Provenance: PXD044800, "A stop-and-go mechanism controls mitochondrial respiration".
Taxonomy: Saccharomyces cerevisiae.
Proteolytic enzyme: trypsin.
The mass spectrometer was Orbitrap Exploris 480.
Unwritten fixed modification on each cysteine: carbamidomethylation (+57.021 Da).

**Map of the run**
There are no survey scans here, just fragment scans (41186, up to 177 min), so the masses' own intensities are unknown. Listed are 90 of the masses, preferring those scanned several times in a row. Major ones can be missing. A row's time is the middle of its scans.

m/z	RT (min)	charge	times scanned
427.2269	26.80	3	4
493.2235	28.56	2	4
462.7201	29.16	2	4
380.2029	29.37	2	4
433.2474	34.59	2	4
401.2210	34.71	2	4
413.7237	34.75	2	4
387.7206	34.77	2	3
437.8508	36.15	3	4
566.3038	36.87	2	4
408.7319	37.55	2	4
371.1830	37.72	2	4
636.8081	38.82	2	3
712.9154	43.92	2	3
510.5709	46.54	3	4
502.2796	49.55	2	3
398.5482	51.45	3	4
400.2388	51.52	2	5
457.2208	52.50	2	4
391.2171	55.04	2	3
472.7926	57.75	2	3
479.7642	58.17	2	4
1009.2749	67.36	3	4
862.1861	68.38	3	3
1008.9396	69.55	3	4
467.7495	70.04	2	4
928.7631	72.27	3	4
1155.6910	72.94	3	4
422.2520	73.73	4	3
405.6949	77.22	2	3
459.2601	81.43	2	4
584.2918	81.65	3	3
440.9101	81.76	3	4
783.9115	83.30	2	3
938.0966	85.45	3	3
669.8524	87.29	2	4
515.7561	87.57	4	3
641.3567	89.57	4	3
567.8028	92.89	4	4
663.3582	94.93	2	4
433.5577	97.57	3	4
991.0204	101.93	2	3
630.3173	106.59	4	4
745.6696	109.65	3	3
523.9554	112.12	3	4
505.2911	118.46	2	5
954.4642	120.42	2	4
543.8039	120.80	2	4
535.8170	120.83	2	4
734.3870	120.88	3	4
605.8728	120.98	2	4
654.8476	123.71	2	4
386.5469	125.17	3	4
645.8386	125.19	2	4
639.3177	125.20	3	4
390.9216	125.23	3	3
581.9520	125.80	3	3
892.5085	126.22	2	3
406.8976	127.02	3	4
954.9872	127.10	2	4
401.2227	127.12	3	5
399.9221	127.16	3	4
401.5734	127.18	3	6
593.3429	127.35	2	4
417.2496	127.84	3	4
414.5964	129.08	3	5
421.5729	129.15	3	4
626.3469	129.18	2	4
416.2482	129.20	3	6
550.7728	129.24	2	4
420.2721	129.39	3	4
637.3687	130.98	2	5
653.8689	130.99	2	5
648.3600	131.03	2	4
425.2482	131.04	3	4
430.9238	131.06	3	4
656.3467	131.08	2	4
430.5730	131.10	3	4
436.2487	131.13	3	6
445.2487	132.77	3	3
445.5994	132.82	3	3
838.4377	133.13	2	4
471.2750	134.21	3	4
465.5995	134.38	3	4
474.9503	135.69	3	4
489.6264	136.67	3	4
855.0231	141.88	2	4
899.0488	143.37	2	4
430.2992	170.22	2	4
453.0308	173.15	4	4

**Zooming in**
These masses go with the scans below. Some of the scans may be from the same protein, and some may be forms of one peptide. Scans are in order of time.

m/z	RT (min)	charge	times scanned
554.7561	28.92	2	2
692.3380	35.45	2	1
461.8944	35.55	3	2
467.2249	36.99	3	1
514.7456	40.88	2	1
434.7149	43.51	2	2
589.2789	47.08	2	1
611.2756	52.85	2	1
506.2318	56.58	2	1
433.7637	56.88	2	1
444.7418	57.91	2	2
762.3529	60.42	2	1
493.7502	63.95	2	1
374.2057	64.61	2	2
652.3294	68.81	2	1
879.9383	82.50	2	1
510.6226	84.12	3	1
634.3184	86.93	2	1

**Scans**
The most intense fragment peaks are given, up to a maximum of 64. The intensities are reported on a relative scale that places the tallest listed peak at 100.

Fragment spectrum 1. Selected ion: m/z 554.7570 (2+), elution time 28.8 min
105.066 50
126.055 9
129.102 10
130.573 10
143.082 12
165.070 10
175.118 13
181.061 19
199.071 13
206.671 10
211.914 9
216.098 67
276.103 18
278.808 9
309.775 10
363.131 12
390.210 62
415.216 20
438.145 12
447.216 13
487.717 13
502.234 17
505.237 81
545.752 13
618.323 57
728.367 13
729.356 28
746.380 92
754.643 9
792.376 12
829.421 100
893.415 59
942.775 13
Leading candidate: SQM[Oxidation]QLDSGAR
Chance of being right: 99%
Not ruled out: none in contention
Protein: Peroxisomal long-chain fatty acid import protein 2 (PXA1, P41909)
Marked peaks: 829.421 -> y8-CH4SO; 746.380 -> y7; 505.237 -> y5; 216.098 -> b2; 390.210 -> y4; 893.415 -> y8; 618.323 -> y6; 729.356 -> y7-NH3; 276.103 -> internal QM[Oxidation]; 502.234 -> y9-H2O^2+; 728.367 -> y7-H2O; 447.216 -> y8^2+; 199.071 -> b2-NH3; 175.118 -> y1; 545.752 -> p-H2O^2+; 363.131 -> b3

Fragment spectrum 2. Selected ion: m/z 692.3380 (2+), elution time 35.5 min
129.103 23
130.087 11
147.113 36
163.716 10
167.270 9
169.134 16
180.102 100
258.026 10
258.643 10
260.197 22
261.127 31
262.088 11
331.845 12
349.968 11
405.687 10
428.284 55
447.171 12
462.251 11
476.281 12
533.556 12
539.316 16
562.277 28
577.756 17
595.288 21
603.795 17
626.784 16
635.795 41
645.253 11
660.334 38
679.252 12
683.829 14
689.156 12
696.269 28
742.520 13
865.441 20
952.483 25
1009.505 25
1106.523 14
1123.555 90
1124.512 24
Leading candidate: IM[Oxidation]NGSGDHQPALK
Chance of being right: 99%
Not ruled out: none in contention
Protein: Mitochondrial dicarboxylate transporter (DIC1, Q06143)
Marked peaks: 1123.555 -> y11; 428.284 -> y4; 635.795 -> y12^2+; 660.334 -> p-CH4SO^2+; 147.113 -> y1; 261.127 -> b2; 562.277 -> y11^2+; 952.483 -> y9; 1009.505 -> y10; 129.103 -> y1-H2O; 260.197 -> y2; 603.795 -> y12-CH4SO^2+; 626.784 -> y12-H2O^2+; 539.316 -> y5-NH3; 1106.523 -> y11-NH3; 683.829 -> p-NH3^2+; 130.087 -> y1-NH3

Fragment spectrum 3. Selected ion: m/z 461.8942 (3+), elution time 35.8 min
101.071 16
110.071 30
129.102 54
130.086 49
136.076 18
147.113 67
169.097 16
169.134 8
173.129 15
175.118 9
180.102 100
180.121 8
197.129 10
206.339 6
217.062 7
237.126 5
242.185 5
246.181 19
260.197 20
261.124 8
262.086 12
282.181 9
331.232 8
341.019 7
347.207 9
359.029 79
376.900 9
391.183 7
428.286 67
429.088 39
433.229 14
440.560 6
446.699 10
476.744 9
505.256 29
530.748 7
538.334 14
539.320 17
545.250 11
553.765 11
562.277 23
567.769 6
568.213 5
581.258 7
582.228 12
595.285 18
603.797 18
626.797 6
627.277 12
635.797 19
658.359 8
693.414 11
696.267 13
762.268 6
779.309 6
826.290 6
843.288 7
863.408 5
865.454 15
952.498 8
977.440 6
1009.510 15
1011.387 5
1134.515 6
The same neutral mass as scan 2, at another charge and at about the same time. Recurring here: scan 2's b2, y1, y2, y4, y9, y10, y11^2+ and y12^2+.
Leading candidate: IM[Oxidation]NGSGDHQPALK
Chance of being right: 99%
Not ruled out: none in contention
Protein: Mitochondrial dicarboxylate transporter (DIC1, Q06143)
Marked peaks: 147.113 -> y1; 428.286 -> y4; 129.102 -> y1-H2O; 130.086 -> y1-NH3; 110.071 -> imm. H; 505.256 -> y10^2+; 562.277 -> y11^2+; 260.197 -> y2; 635.797 -> y12^2+; 603.797 -> y12-CH4SO^2+; 539.320 -> y5-NH3; 169.097 -> internal PA; 101.071 -> imm. Q; 1009.510 -> y10; 865.454 -> y8; 433.229 -> y8^2+; 262.086 -> internal M[Oxidation]N; 627.277 -> y12-NH3^2+; 553.765 -> y11-NH3^2+; 693.414 -> y6; 197.129 -> b2-CH4SO; 282.181 -> internal PAL; 476.744 -> y9^2+; 347.207 -> y6^2+; 952.498 -> y9; 261.124 -> b2; 331.232 -> y3; 626.797 -> y12-H2O^2+; 440.560 -> p-CH4SO^3+; 242.185 -> y2-H2O

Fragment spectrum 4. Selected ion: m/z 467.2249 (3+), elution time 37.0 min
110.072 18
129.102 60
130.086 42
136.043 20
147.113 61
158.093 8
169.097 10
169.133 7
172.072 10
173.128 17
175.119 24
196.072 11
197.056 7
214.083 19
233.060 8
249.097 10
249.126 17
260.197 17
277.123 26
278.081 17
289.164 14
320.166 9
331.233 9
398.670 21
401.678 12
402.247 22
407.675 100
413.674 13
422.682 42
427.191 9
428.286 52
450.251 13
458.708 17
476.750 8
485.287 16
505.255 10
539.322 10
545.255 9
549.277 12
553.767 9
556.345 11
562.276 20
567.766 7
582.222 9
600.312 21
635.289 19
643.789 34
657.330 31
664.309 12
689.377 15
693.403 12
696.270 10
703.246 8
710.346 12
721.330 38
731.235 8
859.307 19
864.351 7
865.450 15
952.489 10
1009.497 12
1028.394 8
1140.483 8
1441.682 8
Against scan 2, this peptide measures about 15.99 Da heavier. Shared peaks include scan 2's y1, y2, y4, y9, y10 and y11^2+. Moved by the same mass, divided by the ion's charge: that scan's b2 to 277.123, y12^2+ to 643.789.
Leading candidate: IM[Dioxidation]NGSGDHQPALK
Chance of being right: 90%
Not ruled out: none in contention
Protein: Mitochondrial dicarboxylate transporter (DIC1, Q06143)
Marked peaks: 147.113 -> y1; 129.102 -> y1-H2O; 428.286 -> y4; 130.086 -> y1-NH3; 643.789 -> y12^2+; 277.123 -> b2; 562.276 -> y11^2+; 110.072 -> imm. H; 260.197 -> y2; 249.126 -> a2; 865.450 -> y8; 1009.497 -> y10; 693.403 -> y6; 556.345 -> y5; 539.322 -> y5-NH3; 952.489 -> y9; 505.255 -> y10^2+; 553.767 -> y11-NH3^2+; 331.233 -> y3; 476.750 -> y9^2+; 1140.483 -> b11

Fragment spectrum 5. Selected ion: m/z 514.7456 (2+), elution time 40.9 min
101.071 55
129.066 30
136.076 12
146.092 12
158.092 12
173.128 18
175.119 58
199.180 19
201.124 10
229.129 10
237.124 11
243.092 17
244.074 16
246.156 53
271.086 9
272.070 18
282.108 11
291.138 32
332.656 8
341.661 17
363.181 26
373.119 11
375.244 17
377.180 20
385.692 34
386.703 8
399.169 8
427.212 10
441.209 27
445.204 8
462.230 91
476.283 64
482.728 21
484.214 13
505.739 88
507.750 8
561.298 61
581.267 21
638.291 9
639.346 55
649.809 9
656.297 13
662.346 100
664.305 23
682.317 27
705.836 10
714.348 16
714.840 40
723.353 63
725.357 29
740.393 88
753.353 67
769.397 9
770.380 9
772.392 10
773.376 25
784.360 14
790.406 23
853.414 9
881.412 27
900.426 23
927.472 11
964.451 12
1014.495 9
Leading candidate: QCTYTTVR
Chance of being right: 99%
Not ruled out: none in contention
Protein: Mitochondrial dicarboxylate transporter (DIC1, Q06143)
Marked peaks: 740.393 -> y6; 505.739 -> p-H2O^2+; 476.283 -> y4; 175.119 -> y1; 101.071 -> a1; 639.346 -> y5; 900.426 -> y7; 272.070 -> b2-NH3; 136.076 -> imm. Y; 158.092 -> y1-NH3; 373.119 -> b3-NH3; 271.086 -> b2-H2O

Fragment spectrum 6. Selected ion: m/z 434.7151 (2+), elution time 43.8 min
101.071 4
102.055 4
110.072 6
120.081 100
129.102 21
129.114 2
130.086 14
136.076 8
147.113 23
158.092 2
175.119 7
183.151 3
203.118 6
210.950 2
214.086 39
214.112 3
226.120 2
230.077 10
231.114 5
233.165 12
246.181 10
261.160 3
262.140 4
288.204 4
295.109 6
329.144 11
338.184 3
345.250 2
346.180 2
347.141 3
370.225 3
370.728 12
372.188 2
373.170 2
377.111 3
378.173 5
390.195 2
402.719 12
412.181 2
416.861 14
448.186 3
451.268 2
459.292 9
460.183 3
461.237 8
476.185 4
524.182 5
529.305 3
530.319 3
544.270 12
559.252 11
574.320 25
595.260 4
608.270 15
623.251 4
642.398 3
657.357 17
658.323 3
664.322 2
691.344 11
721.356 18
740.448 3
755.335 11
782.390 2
Leading candidate: LFM[Oxidation]AQDK
Chance of being right: 99%
Not ruled out: none in contention
Protein: Ubiquinone biosynthesis protein COQ9, mitochondrial (COQ9, Q05779)
Marked peaks: 120.081 -> imm. F; 147.113 -> y1; 129.102 -> y1-H2O; 608.270 -> y5; 130.086 -> y1-NH3; 402.719 -> p-CH4SO^2+; 233.165 -> a2; 544.270 -> y5-CH4SO; 755.335 -> y6; 691.344 -> y6-CH4SO; 461.237 -> y4; 378.173 -> y6^2+; 101.071 -> imm. Q; 262.140 -> y2; 261.160 -> b2; 658.323 -> b6-CH4SO; 347.141 -> internal M[Oxidation]AQ; 373.170 -> y3-NH3; 390.195 -> y3; 372.188 -> y3-H2O

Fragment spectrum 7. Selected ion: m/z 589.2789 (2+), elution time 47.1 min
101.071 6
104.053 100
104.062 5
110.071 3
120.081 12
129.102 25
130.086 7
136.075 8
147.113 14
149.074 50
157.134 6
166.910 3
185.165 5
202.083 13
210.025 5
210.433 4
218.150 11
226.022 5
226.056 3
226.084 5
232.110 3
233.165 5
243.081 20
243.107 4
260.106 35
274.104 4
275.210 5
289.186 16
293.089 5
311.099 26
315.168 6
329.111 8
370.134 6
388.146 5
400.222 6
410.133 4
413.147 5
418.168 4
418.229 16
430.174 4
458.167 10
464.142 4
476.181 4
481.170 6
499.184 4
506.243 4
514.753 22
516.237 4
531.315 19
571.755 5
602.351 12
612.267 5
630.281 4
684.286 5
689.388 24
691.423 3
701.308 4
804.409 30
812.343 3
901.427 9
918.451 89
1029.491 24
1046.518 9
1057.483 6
Leading candidate: MQNDSALEAAK
Chance of being right: 99%
Not ruled out: none in contention
Protein: Mitochondrial dicarboxylate transporter (DIC1, Q06143)
Marked peaks: 104.053 -> imm. M; 918.451 -> y9; 260.106 -> b2; 804.409 -> y8; 129.102 -> y1-H2O; 689.388 -> y7; 1029.491 -> y10-NH3; 514.753 -> y10-H2O^2+; 243.081 -> b2-NH3; 531.315 -> y5; 289.186 -> y3; 418.229 -> y4; 147.113 -> y1; 602.351 -> y6; 218.150 -> y2; 901.427 -> y9-NH3; 1046.518 -> y10; 130.086 -> y1-NH3; 101.071 -> imm. Q; 400.222 -> y4-H2O; 388.146 -> internal NDSA; 274.104 -> internal DSA; 243.107 -> internal QN; 232.110 -> a2

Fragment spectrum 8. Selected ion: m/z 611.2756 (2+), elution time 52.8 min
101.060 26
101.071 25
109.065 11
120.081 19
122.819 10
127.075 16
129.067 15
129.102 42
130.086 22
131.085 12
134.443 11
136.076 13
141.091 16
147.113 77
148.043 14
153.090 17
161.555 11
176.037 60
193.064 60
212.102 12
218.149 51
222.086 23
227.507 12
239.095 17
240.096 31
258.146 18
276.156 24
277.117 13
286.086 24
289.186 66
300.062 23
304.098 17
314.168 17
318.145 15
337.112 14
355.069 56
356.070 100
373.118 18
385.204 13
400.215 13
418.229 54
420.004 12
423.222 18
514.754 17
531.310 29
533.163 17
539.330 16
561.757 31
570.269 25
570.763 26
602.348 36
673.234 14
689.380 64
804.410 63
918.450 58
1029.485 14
Relative to scan 7, this peptide measures about 43.99 Da heavier. Shared peaks include that scan's y2, y3, y4, y5, y6, y7, y8 and y9. Moved by the same mass: that scan's b2 to 304.098.
Leading candidate: [Formyl]-M[Oxidation]QNDSALEAAK
Chance of being right: 90%
Not ruled out: none in contention
Protein: Mitochondrial dicarboxylate transporter (DIC1, Q06143)
Marked peaks: 147.113 -> y1; 289.186 -> y3; 689.380 -> y7; 804.410 -> y8; 176.037 -> b1; 918.450 -> y9; 418.229 -> y4; 218.149 -> y2; 129.102 -> y1-H2O; 602.348 -> y6; 240.096 -> b2-CH4SO; 531.310 -> y5; 101.071 -> imm. Q; 286.086 -> b2-H2O; 130.086 -> y1-NH3; 514.754 -> y10-H2O^2+; 314.168 -> internal ALE; 533.163 -> b4; 304.098 -> b2; 1029.485 -> y10-NH3; 148.043 -> a1; 400.215 -> y4-H2O

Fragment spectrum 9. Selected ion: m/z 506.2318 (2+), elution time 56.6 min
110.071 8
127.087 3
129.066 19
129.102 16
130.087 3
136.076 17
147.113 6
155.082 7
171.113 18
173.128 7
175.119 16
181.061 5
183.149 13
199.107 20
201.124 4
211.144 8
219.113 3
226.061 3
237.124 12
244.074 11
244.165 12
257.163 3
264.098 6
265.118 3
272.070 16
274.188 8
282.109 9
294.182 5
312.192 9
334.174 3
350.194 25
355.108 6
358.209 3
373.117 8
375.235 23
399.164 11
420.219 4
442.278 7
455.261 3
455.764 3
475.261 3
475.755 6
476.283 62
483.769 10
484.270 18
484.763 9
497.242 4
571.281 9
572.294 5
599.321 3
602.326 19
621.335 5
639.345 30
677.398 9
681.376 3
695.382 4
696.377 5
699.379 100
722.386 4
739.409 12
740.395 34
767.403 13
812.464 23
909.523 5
Compared with scan 5, the neutral mass is about 17.03 Da lighter. The peaks in common include scan 5's y1, y4, y5 and y6.
Leading candidate: [Gln->pyro-Glu]-QCTYTTVR
Chance of being right: 99%
Not ruled out: none in contention
Protein: Mitochondrial dicarboxylate transporter (DIC1, Q06143)
Marked peaks: 476.283 -> y4; 740.395 -> y6; 639.345 -> y5; 375.235 -> y3; 136.076 -> imm. Y; 175.119 -> y1; 272.070 -> b2; 244.074 -> a2; 373.117 -> b3; 274.188 -> y2; 355.108 -> b3-H2O; 621.335 -> y5-H2O; 722.386 -> y6-H2O; 257.163 -> y2-NH3; 358.209 -> y3-NH3

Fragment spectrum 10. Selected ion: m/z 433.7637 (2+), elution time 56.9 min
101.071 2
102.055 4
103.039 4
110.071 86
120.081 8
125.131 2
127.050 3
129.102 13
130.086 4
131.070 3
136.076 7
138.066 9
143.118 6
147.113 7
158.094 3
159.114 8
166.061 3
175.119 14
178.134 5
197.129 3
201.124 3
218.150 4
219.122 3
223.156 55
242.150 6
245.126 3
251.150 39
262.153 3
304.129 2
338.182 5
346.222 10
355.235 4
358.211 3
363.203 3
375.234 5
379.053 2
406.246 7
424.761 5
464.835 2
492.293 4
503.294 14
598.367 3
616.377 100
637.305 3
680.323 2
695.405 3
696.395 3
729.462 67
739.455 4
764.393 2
Leading candidate: HLLQISR
Chance of being right: 99%
Not ruled out: none in contention
Protein: Peroxisomal long-chain fatty acid import protein 2 (PXA1, P41909)
Marked peaks: 616.377 -> y5; 110.071 -> imm. H; 729.462 -> y6; 223.156 -> a2; 251.150 -> b2; 175.119 -> y1; 503.294 -> y4; 346.222 -> b3-H2O; 242.150 -> internal LQ; 424.761 -> p-H2O^2+; 375.234 -> y3; 355.235 -> internal LLQ; 492.293 -> b4; 262.153 -> y2; 201.124 -> internal IS; 245.126 -> y2-NH3; 158.094 -> y1-NH3; 358.211 -> y3-NH3; 598.367 -> y5-H2O; 101.071 -> imm. Q

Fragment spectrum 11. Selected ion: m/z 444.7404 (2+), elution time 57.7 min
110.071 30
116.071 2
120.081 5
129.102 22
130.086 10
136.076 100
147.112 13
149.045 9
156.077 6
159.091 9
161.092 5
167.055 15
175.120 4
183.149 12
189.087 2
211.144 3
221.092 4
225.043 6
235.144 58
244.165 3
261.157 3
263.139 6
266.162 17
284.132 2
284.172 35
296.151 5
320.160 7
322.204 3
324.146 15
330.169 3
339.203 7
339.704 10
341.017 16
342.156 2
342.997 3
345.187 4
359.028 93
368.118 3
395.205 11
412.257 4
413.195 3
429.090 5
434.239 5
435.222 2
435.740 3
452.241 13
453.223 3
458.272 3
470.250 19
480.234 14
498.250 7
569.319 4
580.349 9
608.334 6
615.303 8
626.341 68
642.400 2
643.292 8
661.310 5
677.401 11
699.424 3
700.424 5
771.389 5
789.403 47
Leading candidate: VYGVWHK
Chance of being right: 99%
Not ruled out: none in contention
Protein: Succinate dehydrogenase [ubiquinone] cytochrome b small subunit, mitochondrial (SDH4, P37298)
Marked peaks: 136.076 -> imm. Y; 626.341 -> y5; 235.144 -> a2; 789.403 -> y6; 284.172 -> y2; 110.071 -> imm. H; 129.102 -> y1-H2O; 470.250 -> y3; 266.162 -> y2-H2O; 324.146 -> internal WH; 480.234 -> internal GVWH; 452.241 -> y3-H2O; 147.112 -> y1; 395.205 -> y6^2+; 130.086 -> y1-NH3; 159.091 -> imm. W; 320.160 -> b3; 263.139 -> b2; 296.151 -> internal WH-CO; 569.319 -> y4; 221.092 -> internal YG; 453.223 -> y3-NH3

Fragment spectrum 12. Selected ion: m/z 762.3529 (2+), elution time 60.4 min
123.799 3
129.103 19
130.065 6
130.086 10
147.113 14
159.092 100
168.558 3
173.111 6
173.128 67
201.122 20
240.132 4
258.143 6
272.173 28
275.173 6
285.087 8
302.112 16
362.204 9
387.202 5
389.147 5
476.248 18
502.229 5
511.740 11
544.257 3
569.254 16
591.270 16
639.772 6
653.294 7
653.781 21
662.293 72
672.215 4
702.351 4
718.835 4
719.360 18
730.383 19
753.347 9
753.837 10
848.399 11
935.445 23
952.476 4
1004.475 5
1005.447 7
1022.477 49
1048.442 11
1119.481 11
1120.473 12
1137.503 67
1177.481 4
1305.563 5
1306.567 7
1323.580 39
Leading candidate: SLWDSSEKDNSQK
Chance of being right: 99%
Not ruled out: none in contention
Protein: Succinate dehydrogenase [ubiquinone] cytochrome b small subunit, mitochondrial (SDH4, P37298)
Marked peaks: 159.092 -> imm. W; 662.293 -> y11^2+; 1137.503 -> y10; 173.128 -> a2; 1022.477 -> y9; 1323.580 -> y11; 935.445 -> y8; 653.781 -> y11-NH3^2+; 201.122 -> b2; 129.103 -> y1-H2O; 476.248 -> y4; 719.360 -> y6; 591.270 -> y5; 302.112 -> internal WD; 569.254 -> y10^2+; 147.113 -> y1; 1120.473 -> y10-NH3; 848.399 -> y7; 511.740 -> y9^2+; 1119.481 -> y10-H2O; 1048.442 -> b9; 753.837 -> p-NH3^2+; 130.086 -> y1-NH3; 362.204 -> y3; 753.347 -> p-H2O^2+; 1005.447 -> y9-NH3; 1306.567 -> y11-NH3; 653.294 -> y11-H2O^2+; 258.143 -> y2-NH3; 275.173 -> y2; 387.202 -> b3; 1305.563 -> y11-H2O; 502.229 -> b4; 1004.475 -> y9-H2O; 389.147 -> internal WDS; 718.835 -> y12^2+; 702.351 -> y6-NH3

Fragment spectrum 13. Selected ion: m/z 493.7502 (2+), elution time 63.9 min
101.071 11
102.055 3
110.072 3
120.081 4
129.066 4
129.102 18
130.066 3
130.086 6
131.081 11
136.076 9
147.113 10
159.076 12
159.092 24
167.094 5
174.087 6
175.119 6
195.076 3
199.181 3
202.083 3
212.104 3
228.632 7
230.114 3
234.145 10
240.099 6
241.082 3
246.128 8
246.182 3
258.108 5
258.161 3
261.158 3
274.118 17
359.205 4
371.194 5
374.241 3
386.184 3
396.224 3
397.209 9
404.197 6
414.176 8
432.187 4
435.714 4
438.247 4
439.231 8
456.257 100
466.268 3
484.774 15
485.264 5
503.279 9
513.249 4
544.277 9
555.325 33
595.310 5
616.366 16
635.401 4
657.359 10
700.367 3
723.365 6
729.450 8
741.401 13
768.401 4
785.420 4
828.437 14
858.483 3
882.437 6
Leading candidate: NSQLFYSK
Chance of being right: 99%
Not ruled out: none in contention
Protein: Peroxisomal long-chain fatty acid import protein 2 (PXA1, P41909)
Marked peaks: 129.102 -> y1-H2O; 101.071 -> imm. Q; 234.145 -> y2; 147.113 -> y1; 657.359 -> y5; 397.209 -> y3; 544.277 -> y4; 136.076 -> imm. Y; 130.086 -> y1-NH3; 174.087 -> a2; 768.401 -> y6-NH3; 120.081 -> imm. F; 785.420 -> y6; 202.083 -> b2
Apparently also in the isolation window: SASWVPPSR (2+, m/z 493.76): 159.076 -> b2; 175.119 -> y1; 359.205 -> y3; 432.187 -> b4; 456.257 -> y4; 555.325 -> y5; 741.401 -> y6; 828.437 -> y7

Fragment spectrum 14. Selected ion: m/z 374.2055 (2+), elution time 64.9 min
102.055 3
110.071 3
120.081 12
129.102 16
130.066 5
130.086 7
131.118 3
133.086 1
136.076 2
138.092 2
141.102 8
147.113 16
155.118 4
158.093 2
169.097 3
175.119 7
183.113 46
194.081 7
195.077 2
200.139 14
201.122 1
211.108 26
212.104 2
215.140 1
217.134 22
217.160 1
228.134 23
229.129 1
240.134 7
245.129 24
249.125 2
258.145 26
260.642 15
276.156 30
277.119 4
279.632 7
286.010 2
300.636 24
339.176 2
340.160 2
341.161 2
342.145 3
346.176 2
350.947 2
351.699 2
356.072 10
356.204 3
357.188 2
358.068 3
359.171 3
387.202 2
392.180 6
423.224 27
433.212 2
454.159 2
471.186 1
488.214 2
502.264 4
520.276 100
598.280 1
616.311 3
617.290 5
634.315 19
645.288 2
Leading candidate: not identified

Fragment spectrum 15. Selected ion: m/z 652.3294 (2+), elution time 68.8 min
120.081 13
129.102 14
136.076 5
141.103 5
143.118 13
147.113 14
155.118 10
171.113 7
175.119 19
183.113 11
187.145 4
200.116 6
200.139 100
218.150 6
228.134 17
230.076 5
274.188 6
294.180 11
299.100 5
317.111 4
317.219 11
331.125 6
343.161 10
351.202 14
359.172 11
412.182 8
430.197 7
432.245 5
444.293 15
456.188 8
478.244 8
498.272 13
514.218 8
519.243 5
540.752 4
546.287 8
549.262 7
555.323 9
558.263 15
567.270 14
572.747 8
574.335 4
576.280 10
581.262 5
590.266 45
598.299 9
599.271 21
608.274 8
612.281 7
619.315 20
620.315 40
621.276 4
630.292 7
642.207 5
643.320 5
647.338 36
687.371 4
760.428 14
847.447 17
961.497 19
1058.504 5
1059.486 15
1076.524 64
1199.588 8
Leading candidate: NIDNSITNDVAK
Chance of being right: 99%
Not ruled out: none in contention
Protein: Peroxisomal long-chain fatty acid import protein 2 (PXA1, P41909)
Marked peaks: 200.139 -> a2; 1076.524 -> y10; 647.338 -> y6; 961.497 -> y9; 228.134 -> b2; 847.447 -> y8; 1059.486 -> y10-NH3; 760.428 -> y7; 129.102 -> y1-H2O; 147.113 -> y1; 143.118 -> internal VA-CO; 317.219 -> y3; 343.161 -> b3; 546.287 -> y5; 171.113 -> internal VA; 430.197 -> internal IDNS; 218.150 -> y2; 331.125 -> internal TND; 432.245 -> y4; 1058.504 -> y10-H2O; 643.320 -> p-H2O^2+; 299.100 -> internal DNS-H2O; 230.076 -> internal DN; 317.111 -> internal DNS

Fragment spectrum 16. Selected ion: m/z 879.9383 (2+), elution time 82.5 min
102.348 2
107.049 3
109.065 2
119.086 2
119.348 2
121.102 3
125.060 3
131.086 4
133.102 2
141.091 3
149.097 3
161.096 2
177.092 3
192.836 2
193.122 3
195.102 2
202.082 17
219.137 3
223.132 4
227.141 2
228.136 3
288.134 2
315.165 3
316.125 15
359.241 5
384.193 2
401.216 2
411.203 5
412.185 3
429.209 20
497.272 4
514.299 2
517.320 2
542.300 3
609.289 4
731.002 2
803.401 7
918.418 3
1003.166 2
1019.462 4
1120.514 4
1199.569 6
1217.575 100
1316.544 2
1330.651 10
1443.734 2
Leading candidate: NSNLLPTTDNSQDAIR
Chance of being right: 99%
Not ruled out: none in contention
Protein: Peroxisomal long-chain fatty acid import protein 2 (PXA1, P41909)
Marked peaks: 1217.575 -> y11; 429.209 -> b4; 202.082 -> b2; 316.125 -> b3; 1330.651 -> y12; 803.401 -> y7; 1199.569 -> y11-H2O; 411.203 -> b4-H2O; 359.241 -> y3; 609.289 -> y11^2+; 1019.462 -> y9; 1120.514 -> y10; 542.300 -> b5; 228.136 -> internal NL; 918.418 -> y8; 412.185 -> b4-NH3; 315.165 -> internal SNL; 288.134 -> a3; 1443.734 -> y13; 514.299 -> a5; 401.216 -> a4

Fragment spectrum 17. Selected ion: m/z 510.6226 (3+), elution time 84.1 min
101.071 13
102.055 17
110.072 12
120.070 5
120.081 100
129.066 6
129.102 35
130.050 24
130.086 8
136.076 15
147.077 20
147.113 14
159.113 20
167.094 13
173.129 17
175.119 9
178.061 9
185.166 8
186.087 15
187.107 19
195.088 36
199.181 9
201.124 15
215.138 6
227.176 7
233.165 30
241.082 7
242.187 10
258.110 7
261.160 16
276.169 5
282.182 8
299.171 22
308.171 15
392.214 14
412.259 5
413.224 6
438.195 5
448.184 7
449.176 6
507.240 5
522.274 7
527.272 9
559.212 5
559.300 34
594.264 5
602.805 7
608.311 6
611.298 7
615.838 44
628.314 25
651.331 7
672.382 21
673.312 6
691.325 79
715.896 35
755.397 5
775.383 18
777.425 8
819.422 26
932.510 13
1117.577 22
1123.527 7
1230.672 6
Leading candidate: VSILGQLKPSDGSTK
Chance of being right: 99%
Not ruled out: none in contention
Protein: Large ribosomal subunit protein uL15m (MRPL10, P36520)
Marked peaks: 691.325 -> y7; 615.838 -> y12^2+; 129.102 -> y1-H2O; 715.896 -> y14^2+; 559.300 -> y11^2+; 819.422 -> y8; 299.171 -> internal LGQ; 1117.577 -> y11; 672.382 -> y13^2+; 159.113 -> a2; 187.107 -> b2; 392.214 -> y4; 147.113 -> y1; 101.071 -> imm. Q; 932.510 -> y9; 282.182 -> b3-H2O; 130.086 -> y1-NH3; 522.274 -> y10-NH3^2+; 673.312 -> y7-H2O; 1230.672 -> y12; 412.259 -> internal ILGQ; 594.264 -> y6; 507.240 -> y5

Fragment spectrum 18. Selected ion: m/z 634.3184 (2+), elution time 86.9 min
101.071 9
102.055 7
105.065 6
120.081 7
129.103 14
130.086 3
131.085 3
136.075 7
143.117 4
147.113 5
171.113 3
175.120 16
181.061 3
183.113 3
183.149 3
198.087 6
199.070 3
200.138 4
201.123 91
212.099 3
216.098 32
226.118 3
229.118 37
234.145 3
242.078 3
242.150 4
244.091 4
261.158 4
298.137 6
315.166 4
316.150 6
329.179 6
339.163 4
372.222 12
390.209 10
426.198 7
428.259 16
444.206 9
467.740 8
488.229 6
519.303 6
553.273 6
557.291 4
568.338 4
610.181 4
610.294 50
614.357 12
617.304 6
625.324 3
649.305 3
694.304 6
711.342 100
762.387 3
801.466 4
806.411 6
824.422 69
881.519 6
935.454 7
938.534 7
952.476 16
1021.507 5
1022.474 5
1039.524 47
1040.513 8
Leading candidate: DISQLTGYTNR
Chance of being right: 99%
Not ruled out: none in contention
Protein: Peroxisomal long-chain fatty acid import protein 2 (PXA1, P41909)
Marked peaks: 711.342 -> y6; 201.123 -> a2; 824.422 -> y7; 610.294 -> y5; 1039.524 -> y9; 229.118 -> b2; 216.098 -> internal SQ; 952.476 -> y8; 175.120 -> y1; 390.209 -> y3; 444.206 -> b4; 101.071 -> imm. Q; 467.740 -> y8-H2O^2+; 935.454 -> y8-NH3; 426.198 -> b4-H2O; 136.075 -> imm. Y; 329.179 -> internal ISQ; 806.411 -> y7-H2O; 553.273 -> y4; 316.150 -> b3; 298.137 -> b3-H2O; 198.087 -> internal SQ-H2O; 1021.507 -> y9-H2O; 242.150 -> internal QL; 557.291 -> b5

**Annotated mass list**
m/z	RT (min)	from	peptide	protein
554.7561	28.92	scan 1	SQM[Oxidation]QLDSGAR	PXA1
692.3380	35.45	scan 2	IM[Oxidation]NGSGDHQPALK	DIC1
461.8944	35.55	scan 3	IM[Oxidation]NGSGDHQPALK	DIC1
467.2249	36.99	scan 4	IM[Dioxidation]NGSGDHQPALK	DIC1
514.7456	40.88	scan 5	QCTYTTVR	DIC1
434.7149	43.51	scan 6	LFM[Oxidation]AQDK	COQ9
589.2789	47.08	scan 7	MQNDSALEAAK	DIC1
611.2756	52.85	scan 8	[Formyl]-M[Oxidation]QNDSALEAAK	DIC1
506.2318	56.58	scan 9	[Gln->pyro-Glu]-QCTYTTVR	DIC1
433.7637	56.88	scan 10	HLLQISR	PXA1
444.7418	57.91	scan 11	VYGVWHK	SDH4
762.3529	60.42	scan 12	SLWDSSEKDNSQK	SDH4
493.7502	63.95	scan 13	NSQLFYSK	PXA1
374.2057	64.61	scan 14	unassigned	-
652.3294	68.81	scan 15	NIDNSITNDVAK	PXA1
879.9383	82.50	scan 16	NSNLLPTTDNSQDAIR	PXA1
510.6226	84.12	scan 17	VSILGQLKPSDGSTK	MRPL10
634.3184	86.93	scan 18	DISQLTGYTNR	PXA1

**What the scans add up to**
- Scans 1, 10, 13, 15, 16 and 18: 6 peptides of Peroxisomal long-chain fatty acid import protein 2 (PXA1, P41909). These scans cover residues 42-48, 111-120, 179-186, 313-324, 508-518 and 553-568 of its 870 residues.
- Scans 2, 3, 4, 5, 7, 8 and 9: 3 peptides of Mitochondrial dicarboxylate transporter (DIC1, Q06143). These scans cover residues 78-85, 133-143 and 235-247 of its 298 residues.
- Scans 11 and 12: 2 peptides of Succinate dehydrogenase [ubiquinone] cytochrome b small subunit, mitochondrial (SDH4, P37298). These scans cover residues 125-131 and 164-176 of its 181 residues.